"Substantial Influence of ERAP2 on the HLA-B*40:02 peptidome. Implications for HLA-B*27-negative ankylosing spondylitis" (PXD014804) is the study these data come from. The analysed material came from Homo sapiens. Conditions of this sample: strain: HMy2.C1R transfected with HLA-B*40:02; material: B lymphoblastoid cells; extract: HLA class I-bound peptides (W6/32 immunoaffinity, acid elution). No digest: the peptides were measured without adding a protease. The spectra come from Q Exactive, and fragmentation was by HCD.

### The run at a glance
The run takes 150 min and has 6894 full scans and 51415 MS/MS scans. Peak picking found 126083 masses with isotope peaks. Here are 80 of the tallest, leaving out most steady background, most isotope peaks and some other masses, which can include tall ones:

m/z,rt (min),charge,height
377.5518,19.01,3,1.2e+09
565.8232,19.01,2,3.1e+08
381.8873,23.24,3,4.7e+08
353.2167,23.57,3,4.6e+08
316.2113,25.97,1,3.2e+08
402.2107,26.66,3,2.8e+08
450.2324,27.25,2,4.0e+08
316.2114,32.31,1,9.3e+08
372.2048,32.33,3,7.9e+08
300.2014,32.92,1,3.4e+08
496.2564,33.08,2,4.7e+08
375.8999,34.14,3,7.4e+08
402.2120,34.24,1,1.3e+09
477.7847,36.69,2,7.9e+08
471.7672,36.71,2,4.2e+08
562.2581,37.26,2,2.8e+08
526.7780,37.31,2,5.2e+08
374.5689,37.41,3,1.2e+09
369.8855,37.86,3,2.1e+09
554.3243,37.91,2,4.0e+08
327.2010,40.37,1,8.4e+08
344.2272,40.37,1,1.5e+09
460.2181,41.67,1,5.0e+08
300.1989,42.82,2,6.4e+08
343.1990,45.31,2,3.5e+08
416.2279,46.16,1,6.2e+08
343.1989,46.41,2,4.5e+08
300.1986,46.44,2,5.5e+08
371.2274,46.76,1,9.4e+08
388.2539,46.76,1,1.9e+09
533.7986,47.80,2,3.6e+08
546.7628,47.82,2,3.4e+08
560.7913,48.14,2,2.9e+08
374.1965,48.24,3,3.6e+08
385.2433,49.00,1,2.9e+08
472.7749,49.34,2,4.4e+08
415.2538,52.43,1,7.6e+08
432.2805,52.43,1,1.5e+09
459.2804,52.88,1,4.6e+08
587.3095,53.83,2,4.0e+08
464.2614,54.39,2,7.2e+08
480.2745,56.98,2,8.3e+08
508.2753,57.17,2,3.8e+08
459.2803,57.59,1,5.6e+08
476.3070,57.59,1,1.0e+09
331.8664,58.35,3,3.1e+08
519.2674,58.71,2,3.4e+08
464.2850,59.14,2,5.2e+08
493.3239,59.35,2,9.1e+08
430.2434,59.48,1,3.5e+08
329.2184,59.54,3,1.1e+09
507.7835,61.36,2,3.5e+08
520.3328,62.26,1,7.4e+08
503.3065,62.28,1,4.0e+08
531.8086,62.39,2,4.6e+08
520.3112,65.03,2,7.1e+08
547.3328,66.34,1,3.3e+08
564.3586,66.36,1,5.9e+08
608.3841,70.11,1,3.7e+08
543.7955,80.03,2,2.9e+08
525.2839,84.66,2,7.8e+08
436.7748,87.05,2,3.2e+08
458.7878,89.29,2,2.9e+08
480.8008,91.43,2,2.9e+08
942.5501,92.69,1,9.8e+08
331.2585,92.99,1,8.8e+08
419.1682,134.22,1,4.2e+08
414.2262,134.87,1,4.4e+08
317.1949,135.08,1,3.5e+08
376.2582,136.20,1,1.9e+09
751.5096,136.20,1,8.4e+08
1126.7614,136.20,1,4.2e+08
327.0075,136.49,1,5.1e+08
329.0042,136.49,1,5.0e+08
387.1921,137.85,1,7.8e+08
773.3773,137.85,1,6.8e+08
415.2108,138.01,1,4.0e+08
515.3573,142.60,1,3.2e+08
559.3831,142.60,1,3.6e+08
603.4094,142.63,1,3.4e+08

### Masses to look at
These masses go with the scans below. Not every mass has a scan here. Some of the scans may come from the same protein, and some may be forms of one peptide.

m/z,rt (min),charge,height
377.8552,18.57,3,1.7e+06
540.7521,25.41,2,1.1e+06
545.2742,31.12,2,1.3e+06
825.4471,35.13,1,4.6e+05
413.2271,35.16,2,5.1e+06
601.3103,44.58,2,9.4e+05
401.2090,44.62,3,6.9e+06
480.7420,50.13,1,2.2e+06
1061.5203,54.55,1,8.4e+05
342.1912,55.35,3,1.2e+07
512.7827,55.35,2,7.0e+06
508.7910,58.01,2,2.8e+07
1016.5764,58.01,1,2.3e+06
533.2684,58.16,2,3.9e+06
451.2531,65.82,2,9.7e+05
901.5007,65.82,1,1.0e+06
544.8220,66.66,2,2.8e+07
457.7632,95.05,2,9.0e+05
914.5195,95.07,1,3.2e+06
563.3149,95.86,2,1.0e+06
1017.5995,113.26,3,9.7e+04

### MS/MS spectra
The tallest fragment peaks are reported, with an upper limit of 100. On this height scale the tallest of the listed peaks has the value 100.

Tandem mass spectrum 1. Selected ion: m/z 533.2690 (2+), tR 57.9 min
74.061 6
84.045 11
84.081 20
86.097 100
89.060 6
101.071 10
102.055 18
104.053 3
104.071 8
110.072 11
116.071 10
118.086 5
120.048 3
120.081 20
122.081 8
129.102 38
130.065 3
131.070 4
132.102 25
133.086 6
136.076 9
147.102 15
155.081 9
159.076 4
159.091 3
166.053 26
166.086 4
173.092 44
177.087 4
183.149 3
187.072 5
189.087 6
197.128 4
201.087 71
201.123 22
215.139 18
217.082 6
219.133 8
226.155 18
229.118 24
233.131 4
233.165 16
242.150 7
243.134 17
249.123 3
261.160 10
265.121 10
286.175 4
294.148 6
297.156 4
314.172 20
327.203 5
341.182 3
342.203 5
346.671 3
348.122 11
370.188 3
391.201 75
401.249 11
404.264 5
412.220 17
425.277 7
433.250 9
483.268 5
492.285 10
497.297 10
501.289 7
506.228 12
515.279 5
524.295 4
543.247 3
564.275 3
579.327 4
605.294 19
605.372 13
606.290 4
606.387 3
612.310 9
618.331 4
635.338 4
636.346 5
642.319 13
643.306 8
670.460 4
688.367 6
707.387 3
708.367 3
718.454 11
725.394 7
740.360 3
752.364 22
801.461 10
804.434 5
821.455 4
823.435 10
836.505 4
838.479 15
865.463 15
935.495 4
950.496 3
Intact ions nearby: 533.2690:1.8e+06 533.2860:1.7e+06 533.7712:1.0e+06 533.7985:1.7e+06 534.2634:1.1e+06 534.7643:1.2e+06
Fragment assignments: 86.097 imm(L/I); 391.201 y3; 201.087 b2; 173.092 a2; 166.053 y1; 752.364 y6; 84.081 imm(K-NH3); 120.081 imm(F); 314.172 b3; 605.294 y5; 102.055 imm(E); 506.228 y4; 84.045 imm(E-H2O); 688.367 y6-CH4SO; 294.148 y2; 327.203 y3-CH4SO; 286.175 a3; 341.182 int(DPK); 104.053 imm(M)
Best candidate: AELFVDPKM[Oxidation], 99%
Protein: Probable ATP-dependent RNA helicase DHX37 (DHX37, Q8IY37)

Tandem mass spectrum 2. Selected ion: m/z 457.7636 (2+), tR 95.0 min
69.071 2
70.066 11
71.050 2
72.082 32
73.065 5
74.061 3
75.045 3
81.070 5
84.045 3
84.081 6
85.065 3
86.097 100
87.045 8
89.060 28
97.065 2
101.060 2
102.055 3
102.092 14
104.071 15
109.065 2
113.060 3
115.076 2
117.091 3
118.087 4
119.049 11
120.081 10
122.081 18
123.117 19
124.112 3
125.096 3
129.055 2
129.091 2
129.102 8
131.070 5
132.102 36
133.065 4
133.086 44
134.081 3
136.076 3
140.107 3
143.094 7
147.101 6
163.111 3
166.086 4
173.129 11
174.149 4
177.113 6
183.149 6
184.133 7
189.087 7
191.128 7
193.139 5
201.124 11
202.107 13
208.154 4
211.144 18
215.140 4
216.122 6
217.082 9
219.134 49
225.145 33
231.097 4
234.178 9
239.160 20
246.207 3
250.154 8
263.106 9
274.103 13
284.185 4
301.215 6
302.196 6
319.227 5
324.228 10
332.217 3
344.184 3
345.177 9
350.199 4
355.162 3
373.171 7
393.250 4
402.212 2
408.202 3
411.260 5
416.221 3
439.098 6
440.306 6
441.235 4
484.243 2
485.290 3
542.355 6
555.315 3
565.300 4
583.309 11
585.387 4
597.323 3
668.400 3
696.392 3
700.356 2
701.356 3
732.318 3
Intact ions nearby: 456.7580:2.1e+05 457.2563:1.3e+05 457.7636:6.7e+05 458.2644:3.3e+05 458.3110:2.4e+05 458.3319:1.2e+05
Fragment assignments: 86.097 imm(L/I); 219.134 y2; 132.102 y1; 72.082 imm(V); 274.103 b3; 583.309 b6; 201.124 y2-H2O; 70.066 imm(P); 324.228 int(PLI); 217.082 b2; 345.177 a4; 373.171 b4; 189.087 a2; 542.355 y5; 411.260 int(PLIS); 565.300 b6-H2O; 555.315 a6; 102.055 imm(E); 696.392 b7; 84.045 imm(E-H2O); 668.400 a7; 355.162 b4-H2O; 332.217 y3
Best candidate: SEGVPLISL, 99%
Protein: KICSTOR complex protein SZT2 (SZT2, Q5T011)

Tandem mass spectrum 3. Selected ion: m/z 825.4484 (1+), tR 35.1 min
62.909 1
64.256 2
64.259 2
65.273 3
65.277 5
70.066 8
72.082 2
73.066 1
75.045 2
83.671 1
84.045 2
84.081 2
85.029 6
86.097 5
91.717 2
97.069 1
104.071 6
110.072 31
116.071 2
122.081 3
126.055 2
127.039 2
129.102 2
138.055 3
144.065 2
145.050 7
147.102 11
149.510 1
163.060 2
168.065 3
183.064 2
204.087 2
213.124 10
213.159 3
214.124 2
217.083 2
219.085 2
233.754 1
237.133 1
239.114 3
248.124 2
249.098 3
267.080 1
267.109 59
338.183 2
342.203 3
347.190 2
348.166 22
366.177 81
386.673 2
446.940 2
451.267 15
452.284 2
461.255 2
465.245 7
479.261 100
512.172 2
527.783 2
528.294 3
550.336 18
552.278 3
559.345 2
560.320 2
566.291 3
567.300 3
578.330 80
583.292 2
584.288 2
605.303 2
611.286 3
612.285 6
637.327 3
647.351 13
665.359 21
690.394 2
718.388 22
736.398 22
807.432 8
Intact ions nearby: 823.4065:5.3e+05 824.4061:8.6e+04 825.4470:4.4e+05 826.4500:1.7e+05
Fragment assignments: 479.261 b4; 366.177 b3; 578.330 b5; 267.109 b2; 110.072 imm(H); 736.398 b7; 718.388 b7-H2O; 665.359 b6; 550.336 a5; 451.267 a4; 647.351 b6-H2O; 807.432 precursor-H2O; 86.097 imm(L/I); 239.114 a2; 213.159 int(VI); 342.203 int(EVI); 72.082 imm(V); 338.183 a3; 84.045 imm(E-H2O); 560.320 b5-H2O; 559.345 y6; 347.190 y4; 461.255 b4-H2O; 248.124 y3
Best candidate: HEVIVSAA, 99%
Protein: Protein RCC2 (RCC2, Q9P258)

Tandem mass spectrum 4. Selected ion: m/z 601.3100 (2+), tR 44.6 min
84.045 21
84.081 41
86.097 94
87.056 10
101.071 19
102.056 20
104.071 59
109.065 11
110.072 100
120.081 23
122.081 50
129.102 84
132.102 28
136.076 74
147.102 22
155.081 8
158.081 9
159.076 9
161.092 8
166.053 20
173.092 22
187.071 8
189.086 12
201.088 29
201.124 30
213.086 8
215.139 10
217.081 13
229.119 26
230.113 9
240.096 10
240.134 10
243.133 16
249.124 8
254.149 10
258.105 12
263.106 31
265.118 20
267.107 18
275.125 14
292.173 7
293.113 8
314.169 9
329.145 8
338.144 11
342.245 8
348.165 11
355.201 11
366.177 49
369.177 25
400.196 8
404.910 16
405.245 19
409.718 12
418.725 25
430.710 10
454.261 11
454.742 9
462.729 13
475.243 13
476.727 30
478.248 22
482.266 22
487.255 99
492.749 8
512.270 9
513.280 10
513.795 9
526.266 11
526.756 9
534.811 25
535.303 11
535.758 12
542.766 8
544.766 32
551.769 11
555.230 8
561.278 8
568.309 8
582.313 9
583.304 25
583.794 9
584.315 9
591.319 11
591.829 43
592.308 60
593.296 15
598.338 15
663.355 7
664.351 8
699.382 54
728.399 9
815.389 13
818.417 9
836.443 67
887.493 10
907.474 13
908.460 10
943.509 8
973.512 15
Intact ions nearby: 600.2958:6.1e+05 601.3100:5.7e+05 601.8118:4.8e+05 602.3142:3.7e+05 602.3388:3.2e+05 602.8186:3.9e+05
Fragment assignments: 110.072 imm(H); 487.255 y7^2; 86.097 imm(L/I); 136.076 imm(Y); 836.443 y6; 592.308 precursor-H2O^2; 699.382 y5; 366.177 b3; 201.124 a2; 132.102 y1; 229.119 b2; 418.725 y6^2; 120.081 imm(F); 478.248 y7-H2O^2; 84.045 imm(E-H2O); 102.056 imm(E); 267.107 int(EH); 598.338 y4; 973.512 y7; 275.125 int(HH); 535.758 b8^2; 409.718 y6-H2O^2; 551.769 y8^2; 348.165 b3-H2O; 526.756 b8-H2O^2; 542.766 y8-H2O^2; 249.124 int(TF)
Best candidate: VEHHTFYRL, 99%
Protein: Band 4.1-like protein 2 (EPB41L2, O43491)

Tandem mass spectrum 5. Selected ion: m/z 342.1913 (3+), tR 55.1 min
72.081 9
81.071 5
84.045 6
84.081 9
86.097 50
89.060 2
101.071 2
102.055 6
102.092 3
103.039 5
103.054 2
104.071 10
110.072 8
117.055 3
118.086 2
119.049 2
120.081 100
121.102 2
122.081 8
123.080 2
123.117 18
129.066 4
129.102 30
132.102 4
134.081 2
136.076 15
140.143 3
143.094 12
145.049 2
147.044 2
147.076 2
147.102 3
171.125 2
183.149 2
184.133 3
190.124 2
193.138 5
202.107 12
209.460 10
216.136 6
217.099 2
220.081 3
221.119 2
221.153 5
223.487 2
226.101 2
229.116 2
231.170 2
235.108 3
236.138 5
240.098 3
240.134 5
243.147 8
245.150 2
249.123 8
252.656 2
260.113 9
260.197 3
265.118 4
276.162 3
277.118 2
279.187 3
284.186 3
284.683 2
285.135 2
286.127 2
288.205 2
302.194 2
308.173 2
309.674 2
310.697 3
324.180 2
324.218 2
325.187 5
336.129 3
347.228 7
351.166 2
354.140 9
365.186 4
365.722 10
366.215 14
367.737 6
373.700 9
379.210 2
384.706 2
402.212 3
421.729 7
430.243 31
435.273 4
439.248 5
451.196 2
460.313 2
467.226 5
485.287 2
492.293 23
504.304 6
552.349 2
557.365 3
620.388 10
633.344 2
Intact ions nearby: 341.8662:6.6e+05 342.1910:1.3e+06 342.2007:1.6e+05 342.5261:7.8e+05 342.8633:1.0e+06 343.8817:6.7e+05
Fragment assignments: 120.081 imm(F); 86.097 imm(L/I); 430.243 y7-H2O^2; 492.293 y4; 366.215 y6-NH3^2; 620.388 y5; 84.081 imm(K-NH3); 249.123 a2; 102.055 imm(E); 84.045 imm(E-H2O); 439.248 y7^2; 435.273 y3; 132.102 y1; 310.697 y5^2; 288.205 y2; 277.118 b2; 101.071 imm(Q)
Best candidate: FEQKGFRL, 99%
Protein: Putative nucleoside diphosphate kinase (NME2P1, O60361) (or a close relative)
Another precursor seems to contribute: SEHLPLSKL (3+), giving 260.197 y2; 347.228 y3; 354.140 b3; 460.313 y4; 467.226 b4; 557.365 y5

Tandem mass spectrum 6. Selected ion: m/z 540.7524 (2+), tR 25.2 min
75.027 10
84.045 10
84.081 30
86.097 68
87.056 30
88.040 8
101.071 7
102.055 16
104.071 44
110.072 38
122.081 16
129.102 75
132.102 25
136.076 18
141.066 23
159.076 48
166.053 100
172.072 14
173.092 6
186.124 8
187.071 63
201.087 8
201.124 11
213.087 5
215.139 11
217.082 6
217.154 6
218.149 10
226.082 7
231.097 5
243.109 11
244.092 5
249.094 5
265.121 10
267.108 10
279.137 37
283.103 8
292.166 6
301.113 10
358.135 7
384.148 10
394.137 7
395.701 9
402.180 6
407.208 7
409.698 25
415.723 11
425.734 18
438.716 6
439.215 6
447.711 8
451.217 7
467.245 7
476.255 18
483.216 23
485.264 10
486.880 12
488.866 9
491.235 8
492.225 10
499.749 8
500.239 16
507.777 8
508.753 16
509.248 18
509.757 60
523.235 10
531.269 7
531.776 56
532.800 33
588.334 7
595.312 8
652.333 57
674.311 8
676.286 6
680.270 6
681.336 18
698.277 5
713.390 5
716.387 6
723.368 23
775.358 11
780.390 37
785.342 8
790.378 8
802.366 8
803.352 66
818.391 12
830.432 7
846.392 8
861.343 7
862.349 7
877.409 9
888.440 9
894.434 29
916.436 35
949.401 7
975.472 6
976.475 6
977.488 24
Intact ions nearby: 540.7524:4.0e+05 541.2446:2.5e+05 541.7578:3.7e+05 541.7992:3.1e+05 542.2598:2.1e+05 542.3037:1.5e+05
Fragment assignments: 86.097 imm(L/I); 187.071 b2; 652.333 y6; 159.076 a2; 279.137 y2; 780.390 y8; 84.081 imm(K-NH3); 87.056 imm(N); 894.434 y9; 132.102 y1; 723.368 y7; 508.753 precursor-CH4SO^2; 102.055 imm(E); 215.139 y2-CH4SO; 243.109 int(NGA); 84.045 imm(E-H2O); 301.113 b3; 877.409 y9-NH3; 802.366 b9; 283.103 b3-H2O; 595.312 y5; 785.342 b9-NH3; 358.135 b4; 830.432 y9-CH4SO; 588.334 y6-CH4SO; 949.401 b10; 439.215 y9-H2O^2 iso1; 438.716 y9-H2O^2; 716.387 y8-CH4SO
Best candidate: GENGAGKSTM[Oxidation]L, 99%
Protein: ATP-binding cassette sub-family F member 3 (ABCF3, Q9NUQ8)

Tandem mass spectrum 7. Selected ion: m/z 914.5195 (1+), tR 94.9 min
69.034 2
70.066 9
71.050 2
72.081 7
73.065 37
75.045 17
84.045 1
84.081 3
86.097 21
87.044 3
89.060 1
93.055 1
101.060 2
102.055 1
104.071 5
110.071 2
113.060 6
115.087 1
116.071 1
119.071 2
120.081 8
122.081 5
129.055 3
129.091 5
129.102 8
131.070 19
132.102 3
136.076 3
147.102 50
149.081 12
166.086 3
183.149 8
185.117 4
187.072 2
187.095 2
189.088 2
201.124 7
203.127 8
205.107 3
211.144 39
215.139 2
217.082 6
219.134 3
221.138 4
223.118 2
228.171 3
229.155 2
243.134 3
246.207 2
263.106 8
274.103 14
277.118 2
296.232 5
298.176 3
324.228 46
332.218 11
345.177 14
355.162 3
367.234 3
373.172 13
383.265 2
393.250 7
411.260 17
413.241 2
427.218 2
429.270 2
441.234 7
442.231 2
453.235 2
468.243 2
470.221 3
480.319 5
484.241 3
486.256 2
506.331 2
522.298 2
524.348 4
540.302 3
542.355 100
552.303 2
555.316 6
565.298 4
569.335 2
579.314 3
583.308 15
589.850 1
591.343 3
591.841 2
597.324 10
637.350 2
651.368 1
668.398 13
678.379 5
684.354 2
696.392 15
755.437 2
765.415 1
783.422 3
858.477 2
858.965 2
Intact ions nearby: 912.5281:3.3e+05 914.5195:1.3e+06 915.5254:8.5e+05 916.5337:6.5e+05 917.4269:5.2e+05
Same neutral mass as scan 2, in a different charge state and at about the same time. Recurring here: that scan's b3, b4, b6, b7, y1, y2, y3 and y5.
Fragment assignments: 542.355 y5; 324.228 int(PLI); 86.097 imm(L/I); 411.260 int(PLIS); 696.392 b7; 583.308 b6; 345.177 a4; 274.103 b3; 373.172 b4; 668.398 a7; 332.218 y3; 70.066 imm(P); 72.081 imm(V); 201.124 y2-H2O; 217.082 b2; 555.316 a6; 678.379 b7-H2O; 565.298 b6-H2O; 524.348 y5-H2O; 132.102 y1; 355.162 b4-H2O; 219.134 y2; 783.422 b8; 470.221 b5; 367.234 int(GVPL); 442.231 a5; 189.088 a2; 102.055 imm(E); 84.045 imm(E-H2O); 765.415 b8-H2O
Best candidate: SEGVPLISL, 99%
Protein: KICSTOR complex protein SZT2 (SZT2, Q5T011)

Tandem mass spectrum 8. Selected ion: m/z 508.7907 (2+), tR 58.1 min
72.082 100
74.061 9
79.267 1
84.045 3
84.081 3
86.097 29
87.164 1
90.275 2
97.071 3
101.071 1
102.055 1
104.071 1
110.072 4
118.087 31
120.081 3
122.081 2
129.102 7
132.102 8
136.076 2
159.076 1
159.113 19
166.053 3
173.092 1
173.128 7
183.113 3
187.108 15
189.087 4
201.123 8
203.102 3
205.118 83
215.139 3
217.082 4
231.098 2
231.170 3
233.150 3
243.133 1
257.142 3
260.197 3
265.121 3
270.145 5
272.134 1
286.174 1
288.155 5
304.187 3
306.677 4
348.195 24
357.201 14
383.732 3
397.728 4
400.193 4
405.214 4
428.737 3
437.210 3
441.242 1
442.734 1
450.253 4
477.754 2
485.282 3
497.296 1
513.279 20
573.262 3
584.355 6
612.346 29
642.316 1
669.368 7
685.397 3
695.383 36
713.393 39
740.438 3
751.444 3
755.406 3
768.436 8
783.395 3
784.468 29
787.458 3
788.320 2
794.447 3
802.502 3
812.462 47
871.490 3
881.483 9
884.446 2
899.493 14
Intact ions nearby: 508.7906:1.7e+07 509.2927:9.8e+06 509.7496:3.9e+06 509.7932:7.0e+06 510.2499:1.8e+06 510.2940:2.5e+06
Fragment assignments: 72.082 imm(V); 205.118 y2; 812.462 b7; 713.393 b6; 695.383 b6-H2O; 118.087 y1; 86.097 imm(L/I); 612.346 b5; 784.468 a7; 348.195 b6-H2O^2; 513.279 b4; 187.108 y2-H2O; 357.201 b6^2; 899.493 b8; 74.061 imm(T); 881.483 b8-H2O; 201.123 int(VT); 173.128 int(VT-CO); 584.355 a5; 270.145 int(TVS-H2O); 288.155 int(TVS); 306.677 b5^2; 400.193 b3; 450.253 b8^2; 397.728 b7-H2O^2; 685.397 a6; 183.113 int(VT-H2O); 304.187 y3; 257.142 b4^2; 485.282 a4; 794.447 b7-H2O; 84.045 imm(Q-NH3); 101.071 imm(Q); 272.134 b2; 441.242 b8-H2O^2; 286.174 y3-H2O
Best candidate: RDQIVTVSV, 99%
Protein: Endogenous retrovirus group K member 21 Env polyprotein (ERVK-21, P61565) (or a close relative)

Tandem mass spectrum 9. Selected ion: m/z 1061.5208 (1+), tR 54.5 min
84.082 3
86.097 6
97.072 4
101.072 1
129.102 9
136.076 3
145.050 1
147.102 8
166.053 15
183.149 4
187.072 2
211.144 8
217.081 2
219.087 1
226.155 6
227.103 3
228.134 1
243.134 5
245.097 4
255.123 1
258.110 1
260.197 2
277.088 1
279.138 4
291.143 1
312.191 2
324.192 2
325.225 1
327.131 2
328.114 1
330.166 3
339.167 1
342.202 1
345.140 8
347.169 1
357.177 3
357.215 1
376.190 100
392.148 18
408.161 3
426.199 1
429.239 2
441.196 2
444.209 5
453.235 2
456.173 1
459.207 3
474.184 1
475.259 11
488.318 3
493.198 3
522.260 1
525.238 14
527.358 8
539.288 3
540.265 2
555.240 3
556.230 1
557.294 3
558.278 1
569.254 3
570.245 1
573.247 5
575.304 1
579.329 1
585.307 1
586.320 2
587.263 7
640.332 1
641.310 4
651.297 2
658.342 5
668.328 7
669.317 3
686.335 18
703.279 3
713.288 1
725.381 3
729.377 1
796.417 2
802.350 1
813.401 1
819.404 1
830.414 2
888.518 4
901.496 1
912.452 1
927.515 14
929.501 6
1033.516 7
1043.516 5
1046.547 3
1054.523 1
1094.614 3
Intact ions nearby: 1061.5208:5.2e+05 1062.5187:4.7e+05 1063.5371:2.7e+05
Fragment assignments: 376.190 y3; 686.335 b6; 166.053 y1; 475.259 y4; 345.140 int(SEQ); 211.144 int(PL); 587.263 b5; 668.328 b6-H2O; 86.097 imm(L/I); 243.134 b2; 658.342 a6; 444.209 int(SEQV); 1043.516 precursor-H2O; 183.149 int(PL-CO); 279.138 y2; 569.254 b5-H2O; 357.177 int(EQV); 330.166 b3; 459.207 b4; 312.191 y3-CH4SO; 441.196 b4-H2O; 327.131 int(SEQ-H2O); 217.081 int(ES); 101.072 imm(Q); 228.134 int(QV); 474.184 int(ESEQ); 570.245 b5-NH3; 339.167 int(EQV-H2O); 258.110 int(EQ)
Best candidate: LESEQVPLM[Oxidation], 98%
Protein: Nucleoporin Nup37 (NUP37, Q8NFH4)

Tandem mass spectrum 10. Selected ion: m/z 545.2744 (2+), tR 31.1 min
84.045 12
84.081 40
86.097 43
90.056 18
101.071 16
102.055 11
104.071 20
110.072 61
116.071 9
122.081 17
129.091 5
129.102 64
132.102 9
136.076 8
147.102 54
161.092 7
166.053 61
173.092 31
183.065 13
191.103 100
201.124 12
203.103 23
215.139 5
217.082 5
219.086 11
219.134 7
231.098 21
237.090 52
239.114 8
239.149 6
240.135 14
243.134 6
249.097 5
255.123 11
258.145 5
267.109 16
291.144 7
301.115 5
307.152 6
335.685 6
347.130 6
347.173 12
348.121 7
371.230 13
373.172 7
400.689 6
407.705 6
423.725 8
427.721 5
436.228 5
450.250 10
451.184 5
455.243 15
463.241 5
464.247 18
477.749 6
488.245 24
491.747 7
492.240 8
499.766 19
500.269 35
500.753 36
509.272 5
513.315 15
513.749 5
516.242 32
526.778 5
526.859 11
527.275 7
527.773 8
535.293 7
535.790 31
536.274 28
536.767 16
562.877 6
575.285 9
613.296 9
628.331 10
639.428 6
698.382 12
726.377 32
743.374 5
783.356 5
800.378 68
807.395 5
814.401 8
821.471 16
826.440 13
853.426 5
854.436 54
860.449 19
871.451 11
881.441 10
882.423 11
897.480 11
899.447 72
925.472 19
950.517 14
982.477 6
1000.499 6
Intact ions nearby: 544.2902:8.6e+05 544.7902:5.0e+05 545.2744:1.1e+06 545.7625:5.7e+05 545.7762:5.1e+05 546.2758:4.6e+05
Fragment assignments: 191.103 y2; 899.447 b8; 800.378 b7; 86.097 imm(L/I); 84.081 imm(K-NH3); 500.753 b9^2; 500.269 b4; 173.092 y2-H2O; 536.274 precursor-H2O^2; 90.056 y1; 101.071 imm(Q); 536.767 precursor-NH3^2; 240.135 b2-H2O; 371.230 b3; 84.045 imm(E-H2O); 871.451 a8; 882.423 b8-NH3; 102.055 imm(E); 881.441 b8-H2O; 628.331 b5; 492.240 b9-NH3^2; 814.401 y8-H2O; 373.172 int(GDVT); 491.747 b9-H2O^2; 400.689 b7^2; 1000.499 b9; 982.477 b9-H2O; 783.356 b7-NH3; 258.145 b2; 301.115 int(QGD)
Best candidate: KEIEQGDVTA, 99%
Protein: Sorting nexin-19 (SNX19, Q92543)

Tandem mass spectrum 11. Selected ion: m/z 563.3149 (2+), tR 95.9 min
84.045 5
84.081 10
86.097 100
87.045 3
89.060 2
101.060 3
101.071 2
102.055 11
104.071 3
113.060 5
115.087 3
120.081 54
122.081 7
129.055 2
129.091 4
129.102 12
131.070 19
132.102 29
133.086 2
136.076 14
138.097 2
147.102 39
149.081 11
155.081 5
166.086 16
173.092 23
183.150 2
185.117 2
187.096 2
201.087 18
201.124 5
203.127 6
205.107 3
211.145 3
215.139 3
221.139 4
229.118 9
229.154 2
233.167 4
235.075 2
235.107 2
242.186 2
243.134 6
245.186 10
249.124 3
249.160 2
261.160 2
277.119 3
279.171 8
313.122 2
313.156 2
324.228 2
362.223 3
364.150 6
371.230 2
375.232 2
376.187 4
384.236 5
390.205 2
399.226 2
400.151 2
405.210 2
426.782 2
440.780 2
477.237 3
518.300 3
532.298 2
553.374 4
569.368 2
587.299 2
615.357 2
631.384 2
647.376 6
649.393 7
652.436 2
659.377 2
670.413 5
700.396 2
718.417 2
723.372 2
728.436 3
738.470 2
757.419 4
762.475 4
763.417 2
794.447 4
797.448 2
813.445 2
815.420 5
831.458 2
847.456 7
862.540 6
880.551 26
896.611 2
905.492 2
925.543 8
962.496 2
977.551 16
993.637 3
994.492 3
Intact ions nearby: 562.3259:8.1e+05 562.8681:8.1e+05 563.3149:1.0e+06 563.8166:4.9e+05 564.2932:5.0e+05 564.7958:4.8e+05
Fragment assignments: 86.097 imm(L/I); 120.081 imm(F); 132.102 y1; 173.092 a2; 201.087 b2; 136.076 imm(Y); 102.055 imm(E); 84.081 imm(K-NH3); 279.171 y2; 925.543 y7; 847.456 b7; 649.393 y5; 243.134 int(LE); 364.150 b3; 84.045 imm(E-H2O); 762.475 y6; 215.139 int(LE-CO); 518.300 int(KLEF); 249.124 int(EF-CO); 277.119 int(EF); 477.237 b4; 371.230 int(KLE); 631.384 y5-H2O; 242.186 int(LK); 718.417 b6; 261.160 y2-H2O; 390.205 y3-H2O
Best candidate: AEYLKLEFI, 99%
Protein: Replication factor C subunit 2 (RFC2, P35250)
Another precursor seems to contribute: KEFPLLSM[Oxidation]F (2+), giving 166.086 y1; 313.122 y2; 405.210 b3; 723.372 y6; 728.436 b6; 962.496 b8

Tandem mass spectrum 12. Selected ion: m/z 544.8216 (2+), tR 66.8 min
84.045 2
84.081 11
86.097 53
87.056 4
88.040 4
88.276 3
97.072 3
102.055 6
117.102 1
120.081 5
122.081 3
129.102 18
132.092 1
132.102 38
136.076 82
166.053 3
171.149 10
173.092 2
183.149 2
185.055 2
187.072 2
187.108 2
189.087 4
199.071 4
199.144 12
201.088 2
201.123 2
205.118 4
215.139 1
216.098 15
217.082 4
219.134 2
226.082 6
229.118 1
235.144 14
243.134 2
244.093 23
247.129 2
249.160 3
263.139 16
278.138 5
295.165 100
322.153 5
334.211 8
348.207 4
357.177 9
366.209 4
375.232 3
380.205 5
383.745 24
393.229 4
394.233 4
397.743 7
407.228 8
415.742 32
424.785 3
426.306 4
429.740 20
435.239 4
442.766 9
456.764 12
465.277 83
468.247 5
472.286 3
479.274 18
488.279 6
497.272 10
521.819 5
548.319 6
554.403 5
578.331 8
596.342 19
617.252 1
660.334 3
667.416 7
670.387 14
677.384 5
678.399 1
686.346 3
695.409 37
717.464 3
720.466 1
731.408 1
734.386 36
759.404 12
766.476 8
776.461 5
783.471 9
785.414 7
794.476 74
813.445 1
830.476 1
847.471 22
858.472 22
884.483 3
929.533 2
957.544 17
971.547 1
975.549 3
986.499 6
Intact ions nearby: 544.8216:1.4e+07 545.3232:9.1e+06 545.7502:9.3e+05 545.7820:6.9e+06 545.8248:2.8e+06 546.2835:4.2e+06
Fragment assignments: 295.165 y2; 136.076 imm(Y); 794.476 b7; 86.097 imm(L/I); 132.102 y1; 695.409 b6; 596.342 b5; 479.274 b8^2; 957.544 b8; 263.139 int(VY); 235.144 int(VY-CO); 199.144 int(VV); 84.081 imm(K-NH3); 171.149 int(VV-CO); 497.272 b4; 578.331 b5-H2O; 397.743 b7^2; 667.416 a6; 102.055 imm(E); 776.461 b7-H2O; 348.207 b6^2; 426.306 int(KVVV); 394.233 y3; 424.785 y7^2; 84.045 a1; 720.466 y6
Best candidate: [Gln->pyro-Glu]-QEKKVVVYL, 99%
Protein: Dipeptidyl peptidase 1 (CTSC, P53634)
Another precursor seems to contribute: NEIGELIRM[Oxidation] (2+), giving 166.053 y1; 244.093 b2; 322.153 y2; 357.177 b3; 435.239 y3; 548.319 y4; 734.386 y6; 847.471 y7

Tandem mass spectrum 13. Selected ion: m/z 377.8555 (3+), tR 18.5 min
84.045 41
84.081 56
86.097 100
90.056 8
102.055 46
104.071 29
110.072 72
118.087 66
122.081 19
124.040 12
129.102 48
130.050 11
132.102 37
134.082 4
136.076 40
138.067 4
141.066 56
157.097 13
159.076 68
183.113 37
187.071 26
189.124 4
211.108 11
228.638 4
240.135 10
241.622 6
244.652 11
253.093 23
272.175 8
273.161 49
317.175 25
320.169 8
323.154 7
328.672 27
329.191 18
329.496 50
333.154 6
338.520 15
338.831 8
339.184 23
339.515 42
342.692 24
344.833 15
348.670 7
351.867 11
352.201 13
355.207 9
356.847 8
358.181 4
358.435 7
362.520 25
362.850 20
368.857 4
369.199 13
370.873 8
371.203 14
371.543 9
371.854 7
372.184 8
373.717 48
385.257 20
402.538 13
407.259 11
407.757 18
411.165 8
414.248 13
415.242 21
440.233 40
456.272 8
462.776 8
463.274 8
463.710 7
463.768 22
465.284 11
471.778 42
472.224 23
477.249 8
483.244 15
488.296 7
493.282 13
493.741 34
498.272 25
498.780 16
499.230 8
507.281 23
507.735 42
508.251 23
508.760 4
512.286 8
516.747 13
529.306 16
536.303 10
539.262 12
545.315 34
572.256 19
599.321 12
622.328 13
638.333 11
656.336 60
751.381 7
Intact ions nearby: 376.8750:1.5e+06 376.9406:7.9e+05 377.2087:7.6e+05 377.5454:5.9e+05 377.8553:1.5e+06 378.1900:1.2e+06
Fragment assignments: 110.072 imm(H); 118.087 y1; 84.081 imm(K-NH3); 102.055 imm(E); 507.735 b8^2; 84.045 imm(E-H2O); 136.076 imm(Y); 440.233 y7^2; 253.093 b2; 472.224 b7^2; 622.328 y5; 372.184 precursor-NH3^3; 499.230 b8-NH3^2; 463.710 b7-NH3^2; 371.854 precursor-H2O^3; 751.381 y6; 189.124 y2
Best candidate: HDKEYRNAV, 98%
Protein: Anaphase-promoting complex subunit 7 (ANAPC7, Q9UJX3)

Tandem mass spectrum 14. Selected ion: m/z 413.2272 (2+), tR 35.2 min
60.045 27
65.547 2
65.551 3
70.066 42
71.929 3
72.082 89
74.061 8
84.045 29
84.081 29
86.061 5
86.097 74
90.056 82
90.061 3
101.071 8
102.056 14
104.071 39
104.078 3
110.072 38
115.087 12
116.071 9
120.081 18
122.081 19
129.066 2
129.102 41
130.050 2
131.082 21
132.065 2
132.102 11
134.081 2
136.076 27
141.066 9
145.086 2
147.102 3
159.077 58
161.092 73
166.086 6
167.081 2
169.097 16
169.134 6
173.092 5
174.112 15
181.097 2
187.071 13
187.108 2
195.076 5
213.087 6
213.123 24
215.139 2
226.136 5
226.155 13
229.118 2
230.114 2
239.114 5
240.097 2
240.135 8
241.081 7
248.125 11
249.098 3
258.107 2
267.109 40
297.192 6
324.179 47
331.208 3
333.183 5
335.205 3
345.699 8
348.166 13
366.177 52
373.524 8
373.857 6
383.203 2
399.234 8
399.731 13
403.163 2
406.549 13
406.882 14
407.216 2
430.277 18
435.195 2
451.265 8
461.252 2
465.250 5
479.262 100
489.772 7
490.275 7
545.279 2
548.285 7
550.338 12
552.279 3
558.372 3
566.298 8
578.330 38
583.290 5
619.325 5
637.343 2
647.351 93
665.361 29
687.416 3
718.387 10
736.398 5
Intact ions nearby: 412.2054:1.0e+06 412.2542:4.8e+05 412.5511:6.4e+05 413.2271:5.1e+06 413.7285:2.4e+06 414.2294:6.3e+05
The same neutral mass as scan 3, at another charge and at about the same time. Recurring here: scan 3's b2, b3, b4, b5, b6, b7 and y3.
Fragment assignments: 479.262 b4; 647.351 b6-H2O; 72.082 imm(V); 90.056 y1; 86.097 imm(L/I); 161.092 y2; 159.077 int(SA); 366.177 b3; 324.179 b6-H2O^2; 267.109 b2; 578.330 b5; 110.072 imm(H); 84.045 imm(E-H2O); 665.361 b6; 60.045 imm(S); 131.082 int(SA-CO); 169.097 int(VS-H2O); 102.056 imm(E); 348.166 b3-H2O; 550.338 a5; 248.125 y3; 718.387 b7-H2O; 141.066 int(SA-H2O); 451.265 a4; 240.135 b4^2; 736.398 b7; 239.114 a2; 333.183 b6^2; 249.098 b2-H2O; 187.108 int(VS); 229.118 int(EV); 230.114 y3-H2O; 461.252 b4-H2O
Best candidate: HEVIVSAA, 99%
Protein: Protein RCC2 (RCC2, Q9P258)

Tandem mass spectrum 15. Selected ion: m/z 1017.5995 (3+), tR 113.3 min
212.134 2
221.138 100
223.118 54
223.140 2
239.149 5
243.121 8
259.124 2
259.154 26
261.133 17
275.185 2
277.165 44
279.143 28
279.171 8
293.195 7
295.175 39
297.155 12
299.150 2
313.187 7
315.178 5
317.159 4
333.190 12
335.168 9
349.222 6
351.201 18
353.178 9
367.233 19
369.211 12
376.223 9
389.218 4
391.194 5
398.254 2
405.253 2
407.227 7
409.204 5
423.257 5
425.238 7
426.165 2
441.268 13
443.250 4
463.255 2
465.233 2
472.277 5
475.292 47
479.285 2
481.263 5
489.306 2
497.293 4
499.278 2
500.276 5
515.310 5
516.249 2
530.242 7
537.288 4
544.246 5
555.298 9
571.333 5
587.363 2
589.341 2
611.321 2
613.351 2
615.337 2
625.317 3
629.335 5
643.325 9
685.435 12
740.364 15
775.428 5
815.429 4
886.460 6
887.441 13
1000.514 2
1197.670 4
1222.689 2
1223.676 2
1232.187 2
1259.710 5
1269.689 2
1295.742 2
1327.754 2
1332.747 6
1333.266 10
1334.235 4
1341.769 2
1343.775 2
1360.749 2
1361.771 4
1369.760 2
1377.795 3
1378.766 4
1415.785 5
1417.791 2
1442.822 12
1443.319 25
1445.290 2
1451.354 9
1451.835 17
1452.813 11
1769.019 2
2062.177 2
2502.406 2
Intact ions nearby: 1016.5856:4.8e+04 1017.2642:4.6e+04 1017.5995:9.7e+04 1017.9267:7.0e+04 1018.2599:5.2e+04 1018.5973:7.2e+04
Fragment assignments: nothing assigned
Best candidate: unassigned

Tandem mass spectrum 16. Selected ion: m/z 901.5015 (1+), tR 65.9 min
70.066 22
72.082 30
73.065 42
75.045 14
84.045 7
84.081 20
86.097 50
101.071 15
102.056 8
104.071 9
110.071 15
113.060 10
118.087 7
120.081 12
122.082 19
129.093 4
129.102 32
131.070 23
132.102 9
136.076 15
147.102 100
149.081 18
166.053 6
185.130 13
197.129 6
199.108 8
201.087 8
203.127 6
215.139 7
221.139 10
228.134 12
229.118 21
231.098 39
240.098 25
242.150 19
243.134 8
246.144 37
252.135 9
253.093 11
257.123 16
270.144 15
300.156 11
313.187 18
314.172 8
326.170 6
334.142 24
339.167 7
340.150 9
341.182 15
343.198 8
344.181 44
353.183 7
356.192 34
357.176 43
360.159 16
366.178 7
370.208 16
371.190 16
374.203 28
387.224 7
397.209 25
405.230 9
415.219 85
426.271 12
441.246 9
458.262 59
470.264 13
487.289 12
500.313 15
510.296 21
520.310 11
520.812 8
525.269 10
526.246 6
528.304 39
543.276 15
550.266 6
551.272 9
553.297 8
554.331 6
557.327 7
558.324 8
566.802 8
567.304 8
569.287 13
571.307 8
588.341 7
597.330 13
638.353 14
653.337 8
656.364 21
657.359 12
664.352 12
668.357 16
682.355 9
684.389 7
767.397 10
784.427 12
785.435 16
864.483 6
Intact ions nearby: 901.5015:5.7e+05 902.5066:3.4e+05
Fragment assignments: 415.219 b4; 86.097 imm(L/I); 344.181 b3; 528.304 b5; 231.098 b2; 246.144 y2; 356.192 y3-H2O; 72.082 imm(V); 374.203 y3; 397.209 b4-H2O; 510.296 b5-H2O; 656.364 b6; 313.187 int(ALQ); 370.208 int(LQQ); 101.071 imm(Q); 638.353 b6-H2O; 470.264 y4-NH3; 487.289 y4; 228.134 y2-H2O; 426.271 int(IALQ); 784.427 b7; 767.397 b7-NH3; 441.246 int(ALQQ); 102.056 imm(E); 558.324 y5; 314.172 int(EIA); 387.224 a4; 84.045 imm(E-H2O); 118.087 y1
Best candidate: TEIALQQV, 99%
Protein: PX domain-containing protein kinase-like protein (PXK, Q7Z7A4)

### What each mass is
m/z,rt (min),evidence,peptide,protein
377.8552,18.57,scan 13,HDKEYRNAV,ANAPC7
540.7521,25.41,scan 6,GENGAGKSTM[Oxidation]L,ABCF3
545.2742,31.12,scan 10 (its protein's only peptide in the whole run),KEIEQGDVTA,SNX19 (rests on one peptide)
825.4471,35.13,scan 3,HEVIVSAA,RCC2
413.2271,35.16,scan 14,HEVIVSAA,RCC2
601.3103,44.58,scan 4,VEHHTFYRL,EPB41L2
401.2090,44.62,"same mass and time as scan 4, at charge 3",VEHHTFYRL,EPB41L2
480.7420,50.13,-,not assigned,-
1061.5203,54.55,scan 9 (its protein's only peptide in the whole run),LESEQVPLM[Oxidation],NUP37 (rests on one peptide)
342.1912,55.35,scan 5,FEQKGFRL,NME2P1 (or a close relative)
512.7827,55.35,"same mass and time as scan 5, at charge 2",FEQKGFRL,NME2P1 (or a close relative)
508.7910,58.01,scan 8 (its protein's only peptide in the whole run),RDQIVTVSV,ERVK-21 (or a close relative) (rests on one peptide)
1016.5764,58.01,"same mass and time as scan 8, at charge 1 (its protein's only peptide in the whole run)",RDQIVTVSV,ERVK-21 (or a close relative) (rests on one peptide)
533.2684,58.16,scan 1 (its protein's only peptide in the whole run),AELFVDPKM[Oxidation],DHX37 (rests on one peptide)
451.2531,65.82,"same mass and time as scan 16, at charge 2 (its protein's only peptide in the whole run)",TEIALQQV,PXK (rests on one peptide)
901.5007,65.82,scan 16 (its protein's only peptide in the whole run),TEIALQQV,PXK (rests on one peptide)
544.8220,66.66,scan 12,[Gln->pyro-Glu]-QEKKVVVYL,CTSC
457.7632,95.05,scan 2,SEGVPLISL,SZT2
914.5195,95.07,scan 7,SEGVPLISL,SZT2
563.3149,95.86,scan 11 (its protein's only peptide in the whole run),AEYLKLEFI,RFC2 (rests on one peptide)
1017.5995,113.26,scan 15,not assigned,-